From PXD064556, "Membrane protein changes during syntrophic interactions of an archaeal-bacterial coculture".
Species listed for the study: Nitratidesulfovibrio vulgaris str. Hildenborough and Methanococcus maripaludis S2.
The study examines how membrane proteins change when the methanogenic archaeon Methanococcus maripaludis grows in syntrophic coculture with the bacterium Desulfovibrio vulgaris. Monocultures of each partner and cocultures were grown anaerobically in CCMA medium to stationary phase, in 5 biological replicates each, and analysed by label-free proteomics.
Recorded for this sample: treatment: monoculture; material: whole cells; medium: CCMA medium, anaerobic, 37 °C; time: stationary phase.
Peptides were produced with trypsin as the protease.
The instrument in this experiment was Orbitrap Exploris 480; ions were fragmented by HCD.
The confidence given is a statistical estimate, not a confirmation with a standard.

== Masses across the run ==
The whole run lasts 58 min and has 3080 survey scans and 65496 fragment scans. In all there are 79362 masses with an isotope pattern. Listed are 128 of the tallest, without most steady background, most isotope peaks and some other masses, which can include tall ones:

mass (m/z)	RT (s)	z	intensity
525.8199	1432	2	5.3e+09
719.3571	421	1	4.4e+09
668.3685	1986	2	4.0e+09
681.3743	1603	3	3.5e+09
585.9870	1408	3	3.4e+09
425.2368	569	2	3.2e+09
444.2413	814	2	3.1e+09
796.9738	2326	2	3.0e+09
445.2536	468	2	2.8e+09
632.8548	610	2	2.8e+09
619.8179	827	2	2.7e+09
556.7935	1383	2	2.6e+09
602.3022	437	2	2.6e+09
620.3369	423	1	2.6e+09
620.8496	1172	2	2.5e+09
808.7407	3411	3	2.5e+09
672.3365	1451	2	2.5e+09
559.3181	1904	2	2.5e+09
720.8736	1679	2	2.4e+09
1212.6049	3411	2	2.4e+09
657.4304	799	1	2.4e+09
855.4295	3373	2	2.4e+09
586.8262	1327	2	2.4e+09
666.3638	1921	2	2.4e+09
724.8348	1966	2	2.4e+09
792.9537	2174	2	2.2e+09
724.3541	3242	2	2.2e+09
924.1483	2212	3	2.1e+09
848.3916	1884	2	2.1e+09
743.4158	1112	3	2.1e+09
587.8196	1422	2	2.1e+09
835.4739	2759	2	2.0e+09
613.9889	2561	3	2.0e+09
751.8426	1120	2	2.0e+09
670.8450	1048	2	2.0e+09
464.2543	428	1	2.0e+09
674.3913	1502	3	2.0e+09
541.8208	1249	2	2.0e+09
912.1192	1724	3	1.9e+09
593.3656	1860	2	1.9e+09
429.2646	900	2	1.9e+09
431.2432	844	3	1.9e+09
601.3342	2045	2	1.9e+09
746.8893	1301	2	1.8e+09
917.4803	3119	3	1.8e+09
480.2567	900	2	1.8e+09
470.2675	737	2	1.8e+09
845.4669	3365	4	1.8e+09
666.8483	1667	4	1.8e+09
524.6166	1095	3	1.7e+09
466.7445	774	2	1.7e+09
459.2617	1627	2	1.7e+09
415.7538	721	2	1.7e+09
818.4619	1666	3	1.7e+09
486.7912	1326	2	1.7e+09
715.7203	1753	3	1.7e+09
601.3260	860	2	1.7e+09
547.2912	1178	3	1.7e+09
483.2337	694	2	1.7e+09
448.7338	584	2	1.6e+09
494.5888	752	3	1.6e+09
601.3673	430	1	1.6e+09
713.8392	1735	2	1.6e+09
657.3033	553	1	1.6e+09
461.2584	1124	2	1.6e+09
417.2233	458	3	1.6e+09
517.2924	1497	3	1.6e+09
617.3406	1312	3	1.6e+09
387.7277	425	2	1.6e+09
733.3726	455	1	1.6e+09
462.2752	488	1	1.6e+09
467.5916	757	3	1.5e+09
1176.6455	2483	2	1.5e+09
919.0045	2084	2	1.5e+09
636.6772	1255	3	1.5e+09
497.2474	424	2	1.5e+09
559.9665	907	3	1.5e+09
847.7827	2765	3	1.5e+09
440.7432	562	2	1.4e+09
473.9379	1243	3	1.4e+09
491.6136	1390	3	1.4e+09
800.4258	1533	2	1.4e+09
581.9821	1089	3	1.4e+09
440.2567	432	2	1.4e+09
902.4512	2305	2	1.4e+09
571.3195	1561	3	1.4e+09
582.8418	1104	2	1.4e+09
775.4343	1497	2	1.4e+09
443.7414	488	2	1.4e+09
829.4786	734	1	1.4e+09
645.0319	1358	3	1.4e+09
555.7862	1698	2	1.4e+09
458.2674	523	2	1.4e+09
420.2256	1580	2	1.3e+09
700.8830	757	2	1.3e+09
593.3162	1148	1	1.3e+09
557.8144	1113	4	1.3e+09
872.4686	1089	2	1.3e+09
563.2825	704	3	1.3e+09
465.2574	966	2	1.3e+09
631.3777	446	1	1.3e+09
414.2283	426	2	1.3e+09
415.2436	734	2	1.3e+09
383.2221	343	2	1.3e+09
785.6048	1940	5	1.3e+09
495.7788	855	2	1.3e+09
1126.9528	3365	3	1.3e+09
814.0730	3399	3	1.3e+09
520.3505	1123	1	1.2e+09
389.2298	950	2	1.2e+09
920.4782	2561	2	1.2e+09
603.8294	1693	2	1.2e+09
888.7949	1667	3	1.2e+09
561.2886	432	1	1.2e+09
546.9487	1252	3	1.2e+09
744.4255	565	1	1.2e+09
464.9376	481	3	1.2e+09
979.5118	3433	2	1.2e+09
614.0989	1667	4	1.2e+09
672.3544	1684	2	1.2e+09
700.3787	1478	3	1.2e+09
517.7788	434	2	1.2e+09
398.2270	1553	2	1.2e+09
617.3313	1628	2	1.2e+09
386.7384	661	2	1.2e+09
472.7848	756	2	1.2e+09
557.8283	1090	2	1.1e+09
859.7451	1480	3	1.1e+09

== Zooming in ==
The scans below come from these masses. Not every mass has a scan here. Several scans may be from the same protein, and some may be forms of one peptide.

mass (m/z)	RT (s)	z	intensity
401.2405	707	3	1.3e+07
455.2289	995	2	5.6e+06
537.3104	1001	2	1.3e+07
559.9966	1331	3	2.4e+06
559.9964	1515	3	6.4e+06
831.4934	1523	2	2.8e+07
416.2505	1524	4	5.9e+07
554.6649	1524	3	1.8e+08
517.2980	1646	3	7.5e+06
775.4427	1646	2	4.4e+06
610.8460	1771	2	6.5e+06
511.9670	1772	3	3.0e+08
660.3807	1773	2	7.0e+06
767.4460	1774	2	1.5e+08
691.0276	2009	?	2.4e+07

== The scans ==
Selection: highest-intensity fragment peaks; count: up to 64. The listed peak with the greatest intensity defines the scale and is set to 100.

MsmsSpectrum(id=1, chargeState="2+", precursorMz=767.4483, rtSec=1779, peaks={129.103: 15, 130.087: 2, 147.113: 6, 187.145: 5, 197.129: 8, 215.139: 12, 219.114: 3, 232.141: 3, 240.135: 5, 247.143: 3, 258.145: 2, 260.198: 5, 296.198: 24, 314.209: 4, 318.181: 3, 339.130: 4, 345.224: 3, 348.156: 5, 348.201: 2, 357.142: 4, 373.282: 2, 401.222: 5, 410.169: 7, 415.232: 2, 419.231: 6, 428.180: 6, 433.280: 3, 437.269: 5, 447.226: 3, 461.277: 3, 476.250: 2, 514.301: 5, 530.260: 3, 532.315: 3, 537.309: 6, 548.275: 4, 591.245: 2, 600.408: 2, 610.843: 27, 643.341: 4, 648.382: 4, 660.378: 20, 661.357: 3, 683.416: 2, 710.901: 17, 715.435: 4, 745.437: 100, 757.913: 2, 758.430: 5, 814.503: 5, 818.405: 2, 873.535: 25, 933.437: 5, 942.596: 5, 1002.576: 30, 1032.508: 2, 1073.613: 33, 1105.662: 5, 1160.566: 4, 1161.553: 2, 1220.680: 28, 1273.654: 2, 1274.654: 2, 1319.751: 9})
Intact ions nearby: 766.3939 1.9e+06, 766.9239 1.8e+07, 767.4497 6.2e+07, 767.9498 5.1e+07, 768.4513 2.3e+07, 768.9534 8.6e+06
Hits: {"ITVFAEKPGFVIGR": "99%"}
Matched peaks: a2 = 187.15; b2-H2O = 197.13; b2 = 215.14; internal-FA = 219.11; y2 = 232.14; internal-EK-H2O = 240.14; internal-VF = 247.14; internal-EK = 258.15; b3-H2O = 296.20; b3 = 314.21; internal-VFA = 318.18; y3 = 345.22; internal-FAE = 348.16; internal-PGFV = 401.22; internal-TVFA = 419.23; a4 = 433.28; y8^2+ = 437.27; internal-VFAE = 447.23; b4 = 461.28; internal-FAEK = 476.25; b5-H2O = 514.30; b5 = 532.32; y10^2+ = 537.31; y11^2+ = 610.84; b6-H2O = 643.34; y6 = 648.38; y12^2+ = 660.38; b6 = 661.36; y13^2+ = 710.90; y7 = 745.44; y8 = 873.54; y9 = 1002.58; y10 = 1073.61; y11 = 1220.68; y12 = 1319.75

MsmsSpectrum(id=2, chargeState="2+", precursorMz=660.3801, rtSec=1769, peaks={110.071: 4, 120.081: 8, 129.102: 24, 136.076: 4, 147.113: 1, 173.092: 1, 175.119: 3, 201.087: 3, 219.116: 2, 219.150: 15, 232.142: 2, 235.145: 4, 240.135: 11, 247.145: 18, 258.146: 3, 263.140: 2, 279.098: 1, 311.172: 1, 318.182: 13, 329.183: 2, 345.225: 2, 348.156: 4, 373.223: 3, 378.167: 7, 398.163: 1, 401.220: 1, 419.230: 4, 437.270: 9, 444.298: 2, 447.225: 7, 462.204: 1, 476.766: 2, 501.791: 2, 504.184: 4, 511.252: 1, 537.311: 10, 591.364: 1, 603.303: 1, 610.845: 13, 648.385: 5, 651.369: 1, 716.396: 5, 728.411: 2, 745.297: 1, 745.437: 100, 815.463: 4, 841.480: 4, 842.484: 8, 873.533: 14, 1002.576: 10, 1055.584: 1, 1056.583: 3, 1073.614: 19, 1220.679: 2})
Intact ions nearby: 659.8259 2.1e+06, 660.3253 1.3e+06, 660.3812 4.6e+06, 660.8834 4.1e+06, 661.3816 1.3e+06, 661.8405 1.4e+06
Against scan 1, the neutral mass is about 214.14 Da lighter. The two peak together, so the shorter may have broken off the longer in the ion source. Shared peaks include that scan's y7, y8, y8^2+, y9, y10, y10^2+, y11 and y11^2+. Moved by the same mass: scan 1's b4 to 247.15 (b2 here), b5 to 318.18 (b3 here), b6 to 447.23 (b4 here).
Hits: {"VFAEKPGFVIGR": "99%"}
Matched peaks: imm F = 120.08; internal-AE-CO = 173.09; y1 = 175.12; internal-AE = 201.09; a2 = 219.15; y2 = 232.14; internal-EK-H2O = 240.14; b2 = 247.15; internal-EK = 258.15; internal-AEK-H2O = 311.17; b3 = 318.18; internal-AEK = 329.18; y3 = 345.23; internal-FAE = 348.16; y7^2+ = 373.22; internal-PGFV = 401.22; a4 = 419.23; y8^2+ = 437.27; y4 = 444.30; b4 = 447.23; y9^2+ = 501.79; y10^2+ = 537.31; y5 = 591.36; y11^2+ = 610.85; y6 = 648.39; precursor-H2O^2+ = 651.37; y7-NH3 = 728.41; y7 = 745.44; y8 = 873.53; y9 = 1002.58; y10-NH3 = 1056.58; y10 = 1073.61; y11 = 1220.68

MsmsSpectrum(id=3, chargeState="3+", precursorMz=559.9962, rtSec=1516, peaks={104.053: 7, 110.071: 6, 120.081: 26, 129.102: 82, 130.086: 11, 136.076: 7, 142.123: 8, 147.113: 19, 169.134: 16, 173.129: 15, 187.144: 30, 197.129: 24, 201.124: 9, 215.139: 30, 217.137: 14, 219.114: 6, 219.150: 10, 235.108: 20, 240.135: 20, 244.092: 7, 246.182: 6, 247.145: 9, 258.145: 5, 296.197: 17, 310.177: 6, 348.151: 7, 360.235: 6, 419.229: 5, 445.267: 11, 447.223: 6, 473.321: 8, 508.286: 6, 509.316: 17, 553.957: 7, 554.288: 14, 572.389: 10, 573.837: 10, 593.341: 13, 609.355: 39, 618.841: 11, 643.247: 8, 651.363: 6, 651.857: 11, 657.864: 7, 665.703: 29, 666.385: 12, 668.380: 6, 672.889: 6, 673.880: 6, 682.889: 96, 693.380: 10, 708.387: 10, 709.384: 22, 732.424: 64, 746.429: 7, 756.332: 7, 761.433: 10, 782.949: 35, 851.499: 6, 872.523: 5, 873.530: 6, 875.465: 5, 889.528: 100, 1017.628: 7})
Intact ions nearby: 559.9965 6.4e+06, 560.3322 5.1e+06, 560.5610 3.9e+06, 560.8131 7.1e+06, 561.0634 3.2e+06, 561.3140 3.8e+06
Compared with scan 1, the neutral mass is about 144.08 Da heavier. The peaks in common include that scan's b2. Shifted by that mass, divided by the ion's charge: that scan's y7 to 889.53 (y8 here), y8 to 1017.63 (y9 here), y8^2+ to 509.32 (y9^2+ here), y10^2+ to 609.36 (y11^2+ here), y11^2+ to 682.89 (y12^2+ here).
Hits: {"ITVFAEKP(+15.99)GFVIGRK": "70%", "something else": "30%"}
Matched peaks: imm F = 120.08; y1-H2O = 129.10; y1-NH3 = 130.09; y1 = 147.11; internal-TV-CO = 173.13; a2 = 187.14; b2-H2O = 197.13; internal-TV = 201.12; b2 = 215.14; internal-FA = 219.11; internal-VF-CO = 219.15; internal-EK-H2O = 240.14; internal-VF = 247.15; internal-EK = 258.15; b3-H2O = 296.20; y3 = 360.24; internal-TVFA = 419.23; y8^2+ = 445.27; internal-VFAE = 447.22; y4 = 473.32; y9^2+ = 509.32; y5 = 572.39; y10^2+ = 573.84; y11^2+ = 609.36; b12-NH3^2+ = 651.36; y12-H2O^2+ = 673.88; y12^2+ = 682.89; y13^2+ = 732.42; y14^2+ = 782.95; y8 = 889.53; y9 = 1017.63

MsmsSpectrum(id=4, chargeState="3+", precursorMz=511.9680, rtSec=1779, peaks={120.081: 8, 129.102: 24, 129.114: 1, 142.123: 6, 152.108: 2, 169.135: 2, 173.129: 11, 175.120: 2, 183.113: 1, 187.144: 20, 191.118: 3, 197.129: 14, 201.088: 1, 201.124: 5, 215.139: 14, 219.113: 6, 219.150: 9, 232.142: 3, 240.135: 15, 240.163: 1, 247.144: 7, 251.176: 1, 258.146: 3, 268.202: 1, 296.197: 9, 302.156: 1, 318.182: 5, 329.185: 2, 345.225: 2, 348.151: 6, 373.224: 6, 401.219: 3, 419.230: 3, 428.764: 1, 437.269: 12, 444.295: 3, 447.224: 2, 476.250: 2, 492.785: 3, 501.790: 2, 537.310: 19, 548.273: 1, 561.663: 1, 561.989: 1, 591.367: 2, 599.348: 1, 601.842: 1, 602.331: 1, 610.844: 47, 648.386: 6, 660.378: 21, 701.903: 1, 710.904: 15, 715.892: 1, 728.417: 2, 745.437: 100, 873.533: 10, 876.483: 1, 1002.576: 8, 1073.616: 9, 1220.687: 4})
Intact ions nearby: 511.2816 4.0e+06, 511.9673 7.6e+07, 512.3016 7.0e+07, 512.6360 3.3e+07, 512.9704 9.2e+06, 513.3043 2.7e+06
The same neutral mass as scan 1, at another charge and at about the same time. Recurring here: that scan's y8^2+, y9, y10, y10^2+, y11, y11^2+, y12^2+ and y13^2+.
Hits: {"ITVFAEKPGFVIGR": "99%"}
Matched peaks: imm F = 120.08; imm R = 129.11; internal-TV-CO = 173.13; y1 = 175.12; internal-TV-H2O = 183.11; a2 = 187.14; internal-FA-CO = 191.12; b2-H2O = 197.13; internal-AE = 201.09; internal-TV = 201.12; b2 = 215.14; internal-FA = 219.11; internal-VF-CO = 219.15; y2 = 232.14; internal-EK-H2O = 240.14; internal-VF = 247.14; internal-EK = 258.15; b3-H2O = 296.20; internal-VFA = 318.18; internal-AEK = 329.19; y3 = 345.23; y7^2+ = 373.22; internal-PGFV = 401.22; internal-TVFA = 419.23; y8^2+ = 437.27; y4 = 444.30; internal-VFAE = 447.22; internal-FAEK = 476.25; y9-H2O^2+ = 492.79; y9^2+ = 501.79; y10^2+ = 537.31; y5 = 591.37; y11-H2O^2+ = 601.84; y11-NH3^2+ = 602.33; y11^2+ = 610.84; y6 = 648.39; y12^2+ = 660.38; y13-H2O^2+ = 701.90; y13^2+ = 710.90; y7-NH3 = 728.42; y7 = 745.44; y8 = 873.53; y9 = 1002.58; y10 = 1073.62; y11 = 1220.69

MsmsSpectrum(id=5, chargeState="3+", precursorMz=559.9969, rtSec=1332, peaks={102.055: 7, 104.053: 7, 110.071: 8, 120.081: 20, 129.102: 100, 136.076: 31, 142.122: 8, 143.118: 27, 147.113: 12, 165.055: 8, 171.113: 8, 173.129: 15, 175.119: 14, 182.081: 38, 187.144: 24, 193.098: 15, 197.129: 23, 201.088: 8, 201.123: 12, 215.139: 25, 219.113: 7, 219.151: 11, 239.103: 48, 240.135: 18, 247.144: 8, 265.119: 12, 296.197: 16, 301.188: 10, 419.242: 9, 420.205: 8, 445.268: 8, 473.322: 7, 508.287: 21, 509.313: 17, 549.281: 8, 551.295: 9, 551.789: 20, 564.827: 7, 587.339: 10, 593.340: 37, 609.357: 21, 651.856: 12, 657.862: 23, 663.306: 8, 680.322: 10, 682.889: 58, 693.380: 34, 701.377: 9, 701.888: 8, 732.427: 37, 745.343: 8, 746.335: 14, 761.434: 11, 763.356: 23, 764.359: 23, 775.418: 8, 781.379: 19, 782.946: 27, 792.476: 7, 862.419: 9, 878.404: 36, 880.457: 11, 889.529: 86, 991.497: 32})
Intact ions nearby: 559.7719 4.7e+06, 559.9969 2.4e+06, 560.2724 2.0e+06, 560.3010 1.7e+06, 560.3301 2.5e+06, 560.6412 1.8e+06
Hits: {"ITVFAEKP(+15.99)GFVIGRK": "30%", "something else": "70%"}
Matched peaks: imm E = 102.06; imm F = 120.08; y1-H2O = 129.10; y1 = 147.11; a2 = 187.14; b2-H2O = 197.13; b2 = 215.14; b3-H2O = 296.20; y8^2+ = 445.27; y4 = 473.32; y9^2+ = 509.31; y10-H2O^2+ = 564.83; y11^2+ = 609.36; y12^2+ = 682.89; y13^2+ = 732.43; y14^2+ = 782.95; y8 = 889.53

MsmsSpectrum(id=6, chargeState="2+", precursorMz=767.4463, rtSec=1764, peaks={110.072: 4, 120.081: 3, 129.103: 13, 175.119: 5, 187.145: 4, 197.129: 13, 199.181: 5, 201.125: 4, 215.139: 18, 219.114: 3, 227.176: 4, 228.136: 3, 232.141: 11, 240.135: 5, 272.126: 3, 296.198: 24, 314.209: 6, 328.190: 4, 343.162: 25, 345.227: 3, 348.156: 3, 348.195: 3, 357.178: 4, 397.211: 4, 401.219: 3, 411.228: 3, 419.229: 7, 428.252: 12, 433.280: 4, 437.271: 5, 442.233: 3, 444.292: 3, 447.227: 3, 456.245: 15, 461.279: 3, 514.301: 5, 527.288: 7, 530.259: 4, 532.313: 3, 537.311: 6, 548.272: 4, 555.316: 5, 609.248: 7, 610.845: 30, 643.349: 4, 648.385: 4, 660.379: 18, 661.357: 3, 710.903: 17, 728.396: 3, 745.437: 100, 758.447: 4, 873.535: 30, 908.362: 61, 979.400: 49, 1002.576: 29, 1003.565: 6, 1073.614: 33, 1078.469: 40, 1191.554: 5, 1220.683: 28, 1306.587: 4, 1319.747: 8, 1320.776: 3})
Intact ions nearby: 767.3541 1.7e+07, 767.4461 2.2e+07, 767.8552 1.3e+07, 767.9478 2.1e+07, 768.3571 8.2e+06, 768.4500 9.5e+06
Same precursor as scan 1 and at about the same time. Recurring here: scan 1's y9, y10, y10^2+, y11, y11^2+, y12, y12^2+ and y13^2+.
Hits: {"ITVFAEKPGFVIGR": "99%"}
Matched peaks: imm F = 120.08; y1 = 175.12; a2 = 187.15; b2-H2O = 197.13; internal-TV = 201.13; b2 = 215.14; internal-FA = 219.11; y2 = 232.14; b3-H2O = 296.20; b3 = 314.21; y3 = 345.23; internal-FAE = 348.16; internal-TVF = 348.20; internal-PGFV = 401.22; internal-TVFA = 419.23; a4 = 433.28; y8^2+ = 437.27; y4 = 444.29; internal-VFAE = 447.23; b4 = 461.28; b5-H2O = 514.30; b5 = 532.31; y10^2+ = 537.31; y11^2+ = 610.85; b6-H2O = 643.35; y6 = 648.39; y12^2+ = 660.38; b6 = 661.36; y13^2+ = 710.90; y7 = 745.44; precursor-H2O^2+ = 758.45; y8 = 873.54; y9 = 1002.58; y10 = 1073.61; y11 = 1220.68; y12 = 1319.75
Further peaks fit a co-eluting peptide: AGVDIVAPSDMMDGR (2+), giving b3 = 228.14; b4 = 343.16; b5 = 456.25; b6 = 555.32; y5 = 609.25; y8 = 908.36; y9 = 979.40; y10 = 1078.47; y11 = 1191.55; y12 = 1306.59

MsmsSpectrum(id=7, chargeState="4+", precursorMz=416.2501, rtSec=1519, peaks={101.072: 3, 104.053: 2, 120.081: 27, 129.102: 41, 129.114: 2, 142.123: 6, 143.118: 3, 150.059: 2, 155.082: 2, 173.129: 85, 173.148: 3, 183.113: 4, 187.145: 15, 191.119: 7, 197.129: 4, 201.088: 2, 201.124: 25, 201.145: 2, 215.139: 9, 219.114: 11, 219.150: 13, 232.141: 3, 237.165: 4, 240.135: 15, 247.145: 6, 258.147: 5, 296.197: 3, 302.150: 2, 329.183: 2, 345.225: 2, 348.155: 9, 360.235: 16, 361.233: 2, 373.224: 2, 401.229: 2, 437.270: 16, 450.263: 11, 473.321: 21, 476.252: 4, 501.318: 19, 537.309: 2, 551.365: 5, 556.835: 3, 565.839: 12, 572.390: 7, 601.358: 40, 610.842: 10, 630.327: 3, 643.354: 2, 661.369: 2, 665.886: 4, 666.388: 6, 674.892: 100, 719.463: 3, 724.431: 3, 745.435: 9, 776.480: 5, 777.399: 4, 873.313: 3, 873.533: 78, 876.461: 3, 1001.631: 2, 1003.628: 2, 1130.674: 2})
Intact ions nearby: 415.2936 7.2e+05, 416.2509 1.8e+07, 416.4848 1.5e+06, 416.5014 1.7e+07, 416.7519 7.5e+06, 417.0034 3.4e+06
Against scan 4, this peptide measures about 128.09 Da heavier. Shared peaks include that scan's b2. Shifted by that mass: scan 4's y2 to 360.24 (y3 here), y3 to 473.32 (y4 here), y4 to 572.39 (y5 here), y5 to 719.46 (y6 here), y6 to 776.48 (y7 here).
Hits: {"ITVFAEKPGFVIGRK": "99%"}
Matched peaks: imm F = 120.08; y1-H2O = 129.10; imm R = 129.11; internal-PG = 155.08; internal-TV-CO = 173.13; internal-TV-H2O = 183.11; a2 = 187.15; internal-FA-CO = 191.12; b2-H2O = 197.13; internal-AE = 201.09; internal-TV = 201.12; b2 = 215.14; internal-FA = 219.11; internal-VF-CO = 219.15; y4^2+ = 237.17; internal-EK-H2O = 240.14; internal-VF = 247.15; internal-EK = 258.15; b3-H2O = 296.20; internal-PGF = 302.15; internal-AEK = 329.18; internal-FAE = 348.16; y3 = 360.24; y8^2+ = 437.27; y12^3+ = 450.26; y4 = 473.32; internal-FAEK = 476.25; y9^2+ = 501.32; y10-H2O^2+ = 556.84; y10^2+ = 565.84; y5 = 572.39; y11^2+ = 601.36; y12-H2O^2+ = 665.89; y12-H2O^2+ 13C = 666.39; y12^2+ = 674.89; y6 = 719.46; y13^2+ = 724.43; y7 = 776.48; y8 = 873.53; y9 = 1001.63; y10 = 1130.67

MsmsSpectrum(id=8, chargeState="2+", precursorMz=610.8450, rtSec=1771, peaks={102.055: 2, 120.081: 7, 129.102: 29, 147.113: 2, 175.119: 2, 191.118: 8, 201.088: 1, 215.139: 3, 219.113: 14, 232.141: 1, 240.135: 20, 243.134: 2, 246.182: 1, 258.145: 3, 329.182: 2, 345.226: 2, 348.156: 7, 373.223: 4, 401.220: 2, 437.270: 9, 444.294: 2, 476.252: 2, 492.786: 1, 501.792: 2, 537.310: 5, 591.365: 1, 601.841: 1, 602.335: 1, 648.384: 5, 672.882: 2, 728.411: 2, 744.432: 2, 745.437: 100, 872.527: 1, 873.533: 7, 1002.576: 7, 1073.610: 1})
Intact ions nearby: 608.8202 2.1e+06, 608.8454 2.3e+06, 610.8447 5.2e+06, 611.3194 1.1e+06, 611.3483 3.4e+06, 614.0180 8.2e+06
Compared with scan 2, this peptide measures about 99.07 Da lighter. Recurring here: that scan's y7, y7^2+, y8, y8^2+, y9, y9^2+, y10 and y10^2+. Moved by the same mass: scan 2's b3 to 219.11 (b2 here), b4 to 348.16 (b3 here).
Hits: {"FAEKPGFVIGR": "99%"}
Matched peaks: imm E = 102.06; imm F = 120.08; y1 = 175.12; a2 = 191.12; internal-AE = 201.09; b2 = 219.11; y2 = 232.14; internal-EK-H2O = 240.14; internal-EK = 258.15; internal-AEK = 329.18; y3 = 345.23; b3 = 348.16; y7^2+ = 373.22; internal-PGFV = 401.22; y8^2+ = 437.27; y4 = 444.29; b4 = 476.25; y9-H2O^2+ = 492.79; y9^2+ = 501.79; y10^2+ = 537.31; y5 = 591.37; precursor-H2O^2+ = 601.84; precursor-NH3^2+ = 602.34; y6 = 648.38; y7-NH3 = 728.41; y7 = 745.44; y8 = 873.53; y9 = 1002.58; y10 = 1073.61

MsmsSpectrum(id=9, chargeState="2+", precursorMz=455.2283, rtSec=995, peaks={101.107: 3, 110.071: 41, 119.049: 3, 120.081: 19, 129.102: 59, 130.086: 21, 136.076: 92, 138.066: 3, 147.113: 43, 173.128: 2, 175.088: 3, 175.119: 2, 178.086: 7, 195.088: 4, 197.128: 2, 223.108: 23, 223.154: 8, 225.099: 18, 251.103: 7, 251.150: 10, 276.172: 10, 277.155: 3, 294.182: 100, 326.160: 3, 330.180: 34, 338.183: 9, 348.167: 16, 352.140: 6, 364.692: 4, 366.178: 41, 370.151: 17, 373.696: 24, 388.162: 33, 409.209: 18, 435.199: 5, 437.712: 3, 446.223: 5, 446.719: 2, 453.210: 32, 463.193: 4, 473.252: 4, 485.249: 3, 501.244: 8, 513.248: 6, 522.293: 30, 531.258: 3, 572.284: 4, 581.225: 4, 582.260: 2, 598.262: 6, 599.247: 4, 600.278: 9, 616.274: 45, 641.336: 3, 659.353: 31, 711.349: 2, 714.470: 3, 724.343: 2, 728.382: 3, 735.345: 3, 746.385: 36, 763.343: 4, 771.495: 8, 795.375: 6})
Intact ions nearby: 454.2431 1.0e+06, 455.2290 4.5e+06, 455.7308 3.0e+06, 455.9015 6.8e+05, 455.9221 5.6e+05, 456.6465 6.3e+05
Hits: {"YSHIDFK": "99%"}
Matched peaks: imm K = 101.11; imm H = 110.07; imm F = 120.08; y1-H2O = 129.10; y1-NH3 = 130.09; imm Y = 136.08; y1 = 147.11; a2 = 223.11; internal-HI-CO = 223.15; internal-SH = 225.10; b2 = 251.10; internal-HI = 251.15; y2-H2O = 276.17; y2-NH3 = 277.16; y2 = 294.18; y5^2+ = 330.18; internal-SHI = 338.18; y6-H2O^2+ = 364.69; internal-HID = 366.18; b3-H2O = 370.15; y6^2+ = 373.70; b3 = 388.16; y3 = 409.21; precursor-H2O^2+ = 446.22; precursor-NH3^2+ = 446.72; internal-SHID = 453.21; a4 = 473.25; b4 = 501.24; internal-HIDF = 513.25; y4 = 522.29; b5-H2O = 598.26; b5 = 616.27; y5-H2O = 641.34; y5 = 659.35; a6 = 735.35; y6 = 746.39; b6 = 763.34

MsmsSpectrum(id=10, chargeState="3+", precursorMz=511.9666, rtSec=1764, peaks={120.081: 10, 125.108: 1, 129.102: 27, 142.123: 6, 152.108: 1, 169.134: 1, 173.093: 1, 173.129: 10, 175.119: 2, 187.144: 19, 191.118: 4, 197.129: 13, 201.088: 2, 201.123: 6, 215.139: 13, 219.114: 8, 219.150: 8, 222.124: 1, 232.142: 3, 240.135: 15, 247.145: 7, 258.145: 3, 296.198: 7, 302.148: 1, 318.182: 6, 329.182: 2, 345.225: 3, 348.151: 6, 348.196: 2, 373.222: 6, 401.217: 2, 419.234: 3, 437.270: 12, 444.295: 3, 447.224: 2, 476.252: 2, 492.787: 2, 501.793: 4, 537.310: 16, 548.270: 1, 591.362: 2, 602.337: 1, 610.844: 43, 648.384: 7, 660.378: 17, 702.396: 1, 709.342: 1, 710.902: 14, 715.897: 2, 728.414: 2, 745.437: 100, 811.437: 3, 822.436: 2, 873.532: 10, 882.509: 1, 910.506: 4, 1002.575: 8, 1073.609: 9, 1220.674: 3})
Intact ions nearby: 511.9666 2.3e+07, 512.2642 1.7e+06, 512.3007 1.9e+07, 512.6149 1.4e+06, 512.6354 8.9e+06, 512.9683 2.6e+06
The same neutral mass as scan 6, at another charge and at about the same time. Shared peaks include that scan's y8^2+, y9, y10, y10^2+, y11, y11^2+, y12^2+ and y13^2+.
Hits: {"ITVFAEKPGFVIGR": "99%"}
Matched peaks: imm F = 120.08; internal-AE-CO = 173.09; internal-TV-CO = 173.13; y1 = 175.12; a2 = 187.14; internal-FA-CO = 191.12; b2-H2O = 197.13; internal-AE = 201.09; internal-TV = 201.12; b2 = 215.14; internal-FA = 219.11; internal-VF-CO = 219.15; y2 = 232.14; internal-EK-H2O = 240.14; internal-VF = 247.15; internal-EK = 258.15; b3-H2O = 296.20; internal-PGF = 302.15; internal-VFA = 318.18; internal-AEK = 329.18; y3 = 345.23; y7^2+ = 373.22; internal-PGFV = 401.22; y8^2+ = 437.27; y4 = 444.30; internal-VFAE = 447.22; internal-FAEK = 476.25; y9-H2O^2+ = 492.79; y9^2+ = 501.79; y10^2+ = 537.31; y5 = 591.36; y11^2+ = 610.84; y6 = 648.38; y12^2+ = 660.38; y13-NH3^2+ = 702.40; y13^2+ = 710.90; y7-NH3 = 728.41; y7 = 745.44; y8 = 873.53; y9 = 1002.58; y10 = 1073.61; y11 = 1220.67

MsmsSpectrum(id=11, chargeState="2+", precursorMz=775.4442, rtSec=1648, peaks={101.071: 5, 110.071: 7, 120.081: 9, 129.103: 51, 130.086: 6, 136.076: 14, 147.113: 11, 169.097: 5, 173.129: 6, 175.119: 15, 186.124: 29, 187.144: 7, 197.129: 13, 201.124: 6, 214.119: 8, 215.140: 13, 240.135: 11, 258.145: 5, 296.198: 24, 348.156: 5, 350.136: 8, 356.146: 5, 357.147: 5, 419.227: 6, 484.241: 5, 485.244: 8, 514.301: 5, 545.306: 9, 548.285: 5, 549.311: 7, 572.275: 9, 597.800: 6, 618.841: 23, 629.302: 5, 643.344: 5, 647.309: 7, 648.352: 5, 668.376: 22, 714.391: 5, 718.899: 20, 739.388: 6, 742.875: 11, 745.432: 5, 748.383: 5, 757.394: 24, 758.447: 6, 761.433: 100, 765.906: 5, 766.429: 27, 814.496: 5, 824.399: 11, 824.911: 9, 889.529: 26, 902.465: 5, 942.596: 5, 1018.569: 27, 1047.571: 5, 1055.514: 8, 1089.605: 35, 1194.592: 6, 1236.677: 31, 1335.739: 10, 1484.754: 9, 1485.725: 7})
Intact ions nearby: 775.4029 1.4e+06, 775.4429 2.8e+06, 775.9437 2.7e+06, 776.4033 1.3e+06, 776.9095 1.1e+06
Compared with scan 4, the neutral mass is about 15.99 Da heavier. Recurring here: that scan's b2 and y1. Shifted by that mass, divided by the ion's charge: scan 4's y7 to 761.43, y8 to 889.53, y9 to 1018.57, y10 to 1089.61, y10^2+ to 545.31.
Hits: {"ITVFAEKP(+15.99)GFVIGR": "65%", "something else": "35%"}
Matched peaks: imm F = 120.08; internal-TV-CO = 173.13; y1 = 175.12; a2 = 187.14; b2-H2O = 197.13; internal-TV = 201.12; b2 = 215.14; internal-EK-H2O = 240.14; internal-EK = 258.15; b3-H2O = 296.20; internal-FAE = 348.16; internal-TVFA = 419.23; b5-H2O = 514.30; y10^2+ = 545.31; y11^2+ = 618.84; b6-H2O = 643.34; y12^2+ = 668.38; y13^2+ = 718.90; y7 = 761.43; precursor-H2O^2+ = 766.43; y8 = 889.53; y9 = 1018.57; y10 = 1089.61; y11 = 1236.68; y12 = 1335.74

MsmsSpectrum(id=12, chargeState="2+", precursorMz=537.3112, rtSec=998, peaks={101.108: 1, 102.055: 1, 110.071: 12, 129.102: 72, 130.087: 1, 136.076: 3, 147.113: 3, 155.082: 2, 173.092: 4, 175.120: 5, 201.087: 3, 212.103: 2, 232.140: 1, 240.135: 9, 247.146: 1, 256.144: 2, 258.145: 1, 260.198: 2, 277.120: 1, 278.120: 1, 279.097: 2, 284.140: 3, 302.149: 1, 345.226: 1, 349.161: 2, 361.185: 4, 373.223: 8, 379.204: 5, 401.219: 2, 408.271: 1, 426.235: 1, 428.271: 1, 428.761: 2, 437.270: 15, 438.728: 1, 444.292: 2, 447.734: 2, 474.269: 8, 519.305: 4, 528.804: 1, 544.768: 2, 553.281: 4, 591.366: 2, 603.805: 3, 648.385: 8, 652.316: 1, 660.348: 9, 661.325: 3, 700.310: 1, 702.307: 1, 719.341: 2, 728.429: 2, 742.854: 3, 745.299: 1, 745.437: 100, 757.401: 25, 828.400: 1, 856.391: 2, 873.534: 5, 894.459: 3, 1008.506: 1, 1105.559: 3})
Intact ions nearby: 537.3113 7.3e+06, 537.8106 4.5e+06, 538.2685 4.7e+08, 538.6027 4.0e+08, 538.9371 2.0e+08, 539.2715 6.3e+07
Against scan 8, the neutral mass is about 147.07 Da lighter. Shared peaks include that scan's y3, y4, y5, y6, y7, y7^2+, y8 and y8^2+. Moved by the same mass: that scan's b3 to 201.09 (b2 here).
Hits: {"AEKPGFVIGR": "99%"}
Matched peaks: imm K = 101.11; imm E = 102.06; internal-PG = 155.08; a2 = 173.09; y1 = 175.12; b2 = 201.09; y2 = 232.14; internal-EK-H2O = 240.14; internal-FV = 247.15; internal-EK = 258.15; internal-PGF = 302.15; y3 = 345.23; y7^2+ = 373.22; internal-PGFV = 401.22; b4 = 426.24; y8-NH3^2+ = 428.76; y8^2+ = 437.27; y4 = 444.29; y5 = 591.37; y6 = 648.39; y7 = 745.44; y8 = 873.53

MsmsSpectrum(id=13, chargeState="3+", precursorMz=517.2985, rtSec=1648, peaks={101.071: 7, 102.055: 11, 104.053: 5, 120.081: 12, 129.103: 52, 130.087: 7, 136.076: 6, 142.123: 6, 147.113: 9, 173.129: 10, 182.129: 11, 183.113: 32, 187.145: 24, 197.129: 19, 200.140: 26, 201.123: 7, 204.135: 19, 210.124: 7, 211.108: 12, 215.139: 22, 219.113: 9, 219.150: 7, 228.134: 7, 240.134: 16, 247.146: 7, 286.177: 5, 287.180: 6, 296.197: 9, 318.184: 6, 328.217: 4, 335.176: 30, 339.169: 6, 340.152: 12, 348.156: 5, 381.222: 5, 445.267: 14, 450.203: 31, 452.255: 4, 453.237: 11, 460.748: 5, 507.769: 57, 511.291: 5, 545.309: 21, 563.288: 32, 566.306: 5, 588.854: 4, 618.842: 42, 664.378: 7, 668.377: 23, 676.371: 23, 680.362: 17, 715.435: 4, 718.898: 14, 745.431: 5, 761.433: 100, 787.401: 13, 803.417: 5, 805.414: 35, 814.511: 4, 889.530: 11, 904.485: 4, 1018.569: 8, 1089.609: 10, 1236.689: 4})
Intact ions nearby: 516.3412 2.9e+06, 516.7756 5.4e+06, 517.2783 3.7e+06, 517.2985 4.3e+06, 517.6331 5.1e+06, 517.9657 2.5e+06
Hits: not identified

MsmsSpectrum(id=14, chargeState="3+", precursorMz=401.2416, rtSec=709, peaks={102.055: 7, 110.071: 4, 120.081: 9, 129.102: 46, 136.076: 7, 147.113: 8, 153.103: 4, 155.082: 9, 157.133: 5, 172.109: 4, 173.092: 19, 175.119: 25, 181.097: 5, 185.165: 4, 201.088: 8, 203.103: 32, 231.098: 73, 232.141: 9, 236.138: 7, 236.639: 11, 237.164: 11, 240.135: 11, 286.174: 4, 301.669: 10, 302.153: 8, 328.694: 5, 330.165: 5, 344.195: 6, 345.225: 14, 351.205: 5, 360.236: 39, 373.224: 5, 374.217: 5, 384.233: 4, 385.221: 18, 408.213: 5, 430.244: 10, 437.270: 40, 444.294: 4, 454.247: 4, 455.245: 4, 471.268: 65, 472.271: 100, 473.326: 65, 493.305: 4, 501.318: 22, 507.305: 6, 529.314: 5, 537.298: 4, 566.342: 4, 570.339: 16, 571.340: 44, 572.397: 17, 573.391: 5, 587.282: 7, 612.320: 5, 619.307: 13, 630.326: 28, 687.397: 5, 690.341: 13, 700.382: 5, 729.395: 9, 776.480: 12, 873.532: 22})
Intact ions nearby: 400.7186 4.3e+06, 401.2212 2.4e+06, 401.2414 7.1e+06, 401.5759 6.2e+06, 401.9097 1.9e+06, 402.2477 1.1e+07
Relative to scan 12, the neutral mass is about 128.10 Da heavier. The peaks in common include scan 12's b2. Shifted by that mass, divided by the ion's charge: that scan's y2 to 360.24 (y3 here), y3 to 473.33 (y4 here), y6 to 776.48 (y7 here), y7 to 873.53 (y8 here), y7^2+ to 437.27 (y8^2+ here).
Hits: {"AEKPGFVIGRK": "99%"}
Matched peaks: imm E = 102.06; imm F = 120.08; y1-H2O = 129.10; y1 = 147.11; y3-NH3^2+ = 172.11; a2 = 173.09; b2 = 201.09; y4^2+ = 237.16; internal-PGF = 302.15; y3 = 360.24; internal-KPGF = 430.24; y8^2+ = 437.27; y4 = 473.33; y9^2+ = 501.32; b6-H2O = 612.32; b6 = 630.33; b7 = 729.40; y7 = 776.48; y8 = 873.53

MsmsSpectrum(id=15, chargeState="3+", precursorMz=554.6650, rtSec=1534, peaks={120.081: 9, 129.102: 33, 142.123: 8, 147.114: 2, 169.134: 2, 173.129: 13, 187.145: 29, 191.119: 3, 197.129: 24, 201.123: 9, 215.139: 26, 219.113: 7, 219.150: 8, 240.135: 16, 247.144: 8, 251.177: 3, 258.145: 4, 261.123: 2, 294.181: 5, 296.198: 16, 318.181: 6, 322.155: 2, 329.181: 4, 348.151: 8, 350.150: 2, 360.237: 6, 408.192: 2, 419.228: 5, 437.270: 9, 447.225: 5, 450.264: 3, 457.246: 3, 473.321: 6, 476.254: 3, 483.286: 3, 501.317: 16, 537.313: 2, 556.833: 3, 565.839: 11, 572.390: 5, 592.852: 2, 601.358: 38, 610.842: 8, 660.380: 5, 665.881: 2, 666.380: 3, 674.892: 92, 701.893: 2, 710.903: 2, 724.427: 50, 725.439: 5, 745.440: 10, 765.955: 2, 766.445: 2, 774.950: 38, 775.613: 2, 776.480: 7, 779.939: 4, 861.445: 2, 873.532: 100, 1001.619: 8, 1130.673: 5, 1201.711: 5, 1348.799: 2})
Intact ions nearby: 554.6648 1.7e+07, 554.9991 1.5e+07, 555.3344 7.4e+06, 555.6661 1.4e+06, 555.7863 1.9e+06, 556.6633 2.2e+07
Same neutral mass as scan 7, in a different charge state and at about the same time. The peaks in common include scan 7's y9, y9^2+, y10, y10^2+, y11^2+, y12^2+, y12^3+ and y13^2+.
Hits: {"ITVFAEKPGFVIGRK": "99%"}
Matched peaks: imm F = 120.08; y1-H2O = 129.10; y1 = 147.11; internal-TV-CO = 173.13; a2 = 187.15; internal-FA-CO = 191.12; b2-H2O = 197.13; internal-TV = 201.12; b2 = 215.14; internal-FA = 219.11; internal-VF-CO = 219.15; internal-EK-H2O = 240.14; internal-VF = 247.14; internal-EK = 258.15; b3-H2O = 296.20; internal-VFA = 318.18; internal-AEK = 329.18; y3 = 360.24; internal-TVFA = 419.23; y8^2+ = 437.27; internal-VFAE = 447.23; y12^3+ = 450.26; y4 = 473.32; internal-FAEK = 476.25; y13^3+ = 483.29; y9^2+ = 501.32; y10-H2O^2+ = 556.83; y10^2+ = 565.84; y5 = 572.39; y11^2+ = 601.36; y12-H2O^2+ = 665.88; y12-NH3^2+ = 666.38; y12^2+ = 674.89; y13^2+ = 724.43; y14-NH3^2+ = 766.45; y14^2+ = 774.95; y7 = 776.48; y8 = 873.53; y9 = 1001.62; y10 = 1130.67; y11 = 1201.71

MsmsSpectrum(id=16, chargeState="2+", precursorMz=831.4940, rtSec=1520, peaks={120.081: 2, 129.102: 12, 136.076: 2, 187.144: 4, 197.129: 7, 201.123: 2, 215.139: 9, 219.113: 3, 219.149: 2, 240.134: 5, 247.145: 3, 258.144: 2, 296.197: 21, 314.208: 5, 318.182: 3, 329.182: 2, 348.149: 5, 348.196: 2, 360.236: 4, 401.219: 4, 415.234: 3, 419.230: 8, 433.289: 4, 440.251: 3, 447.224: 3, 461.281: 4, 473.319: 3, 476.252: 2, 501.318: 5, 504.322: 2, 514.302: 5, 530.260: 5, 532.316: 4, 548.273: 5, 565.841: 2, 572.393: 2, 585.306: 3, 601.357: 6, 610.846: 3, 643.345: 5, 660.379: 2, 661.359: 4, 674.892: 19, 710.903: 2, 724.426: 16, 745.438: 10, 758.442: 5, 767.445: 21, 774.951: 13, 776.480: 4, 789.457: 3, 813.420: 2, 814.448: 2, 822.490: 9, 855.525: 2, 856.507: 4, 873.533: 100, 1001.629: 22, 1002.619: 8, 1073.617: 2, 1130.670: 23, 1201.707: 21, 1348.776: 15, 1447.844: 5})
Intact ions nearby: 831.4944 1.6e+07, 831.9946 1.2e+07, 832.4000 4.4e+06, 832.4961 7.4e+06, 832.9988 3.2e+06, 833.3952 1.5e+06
Same neutral mass as scan 15, at another charge and at about the same time. Shared peaks include scan 15's y9^2+, y10, y10^2+, y11, y11^2+, y12^2+, y13^2+ and y14^2+.
Hits: {"ITVFAEKPGFVIGRK": "99%"}
Matched peaks: imm F = 120.08; y1-H2O = 129.10; a2 = 187.14; b2-H2O = 197.13; internal-TV = 201.12; b2 = 215.14; internal-FA = 219.11; internal-VF-CO = 219.15; internal-EK-H2O = 240.13; internal-VF = 247.15; internal-EK = 258.14; b3-H2O = 296.20; b3 = 314.21; internal-VFA = 318.18; internal-AEK = 329.18; y3 = 360.24; internal-PGFV = 401.22; internal-TVFA = 419.23; internal-VFAE = 447.22; b4 = 461.28; y4 = 473.32; internal-FAEK = 476.25; y9^2+ = 501.32; a5 = 504.32; b5-H2O = 514.30; b5 = 532.32; y10^2+ = 565.84; y5 = 572.39; y11^2+ = 601.36; b6-H2O = 643.35; b6 = 661.36; y12^2+ = 674.89; y13^2+ = 724.43; b14^2+ = 758.44; y14^2+ = 774.95; y7 = 776.48; b7 = 789.46; precursor-H2O^2+ = 822.49; y8-NH3 = 856.51; y8 = 873.53; y9 = 1001.63; y10 = 1130.67; y11 = 1201.71; y12 = 1348.78; y13 = 1447.84

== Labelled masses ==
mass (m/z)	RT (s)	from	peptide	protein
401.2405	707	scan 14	AEKPGFVIGRK	rps3
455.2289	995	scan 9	YSHIDFK	rps3
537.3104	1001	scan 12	AEKPGFVIGR	rps3
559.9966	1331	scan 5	ITVFAEKP(+15.99)GFVIGRK (only a guess)	rps3, if the peptide is right
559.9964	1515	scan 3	ITVFAEKP(+15.99)GFVIGRK (uncertain)	rps3, if the peptide is right
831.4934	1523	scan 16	ITVFAEKPGFVIGRK	rps3
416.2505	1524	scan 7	ITVFAEKPGFVIGRK	rps3
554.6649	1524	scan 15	ITVFAEKPGFVIGRK	rps3
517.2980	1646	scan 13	unassigned	-
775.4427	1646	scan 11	ITVFAEKP(+15.99)GFVIGR (uncertain)	rps3, if the peptide is right
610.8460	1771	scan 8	FAEKPGFVIGR	rps3
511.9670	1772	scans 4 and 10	ITVFAEKPGFVIGR	rps3
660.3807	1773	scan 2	VFAEKPGFVIGR	rps3
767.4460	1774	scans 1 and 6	ITVFAEKPGFVIGR	rps3
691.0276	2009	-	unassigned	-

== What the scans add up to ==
- Scans 1, 2, 4, 6, 7, 8, 9, 10, 12, 14, 15 and 16: 7 peptides of Small ribosomal subunit protein uS3 (rps3, Q6LXE7). These scans cover residues 29-35 and 43-57 of its 211 residues. Scans 3, 5 and 11 may belong here too.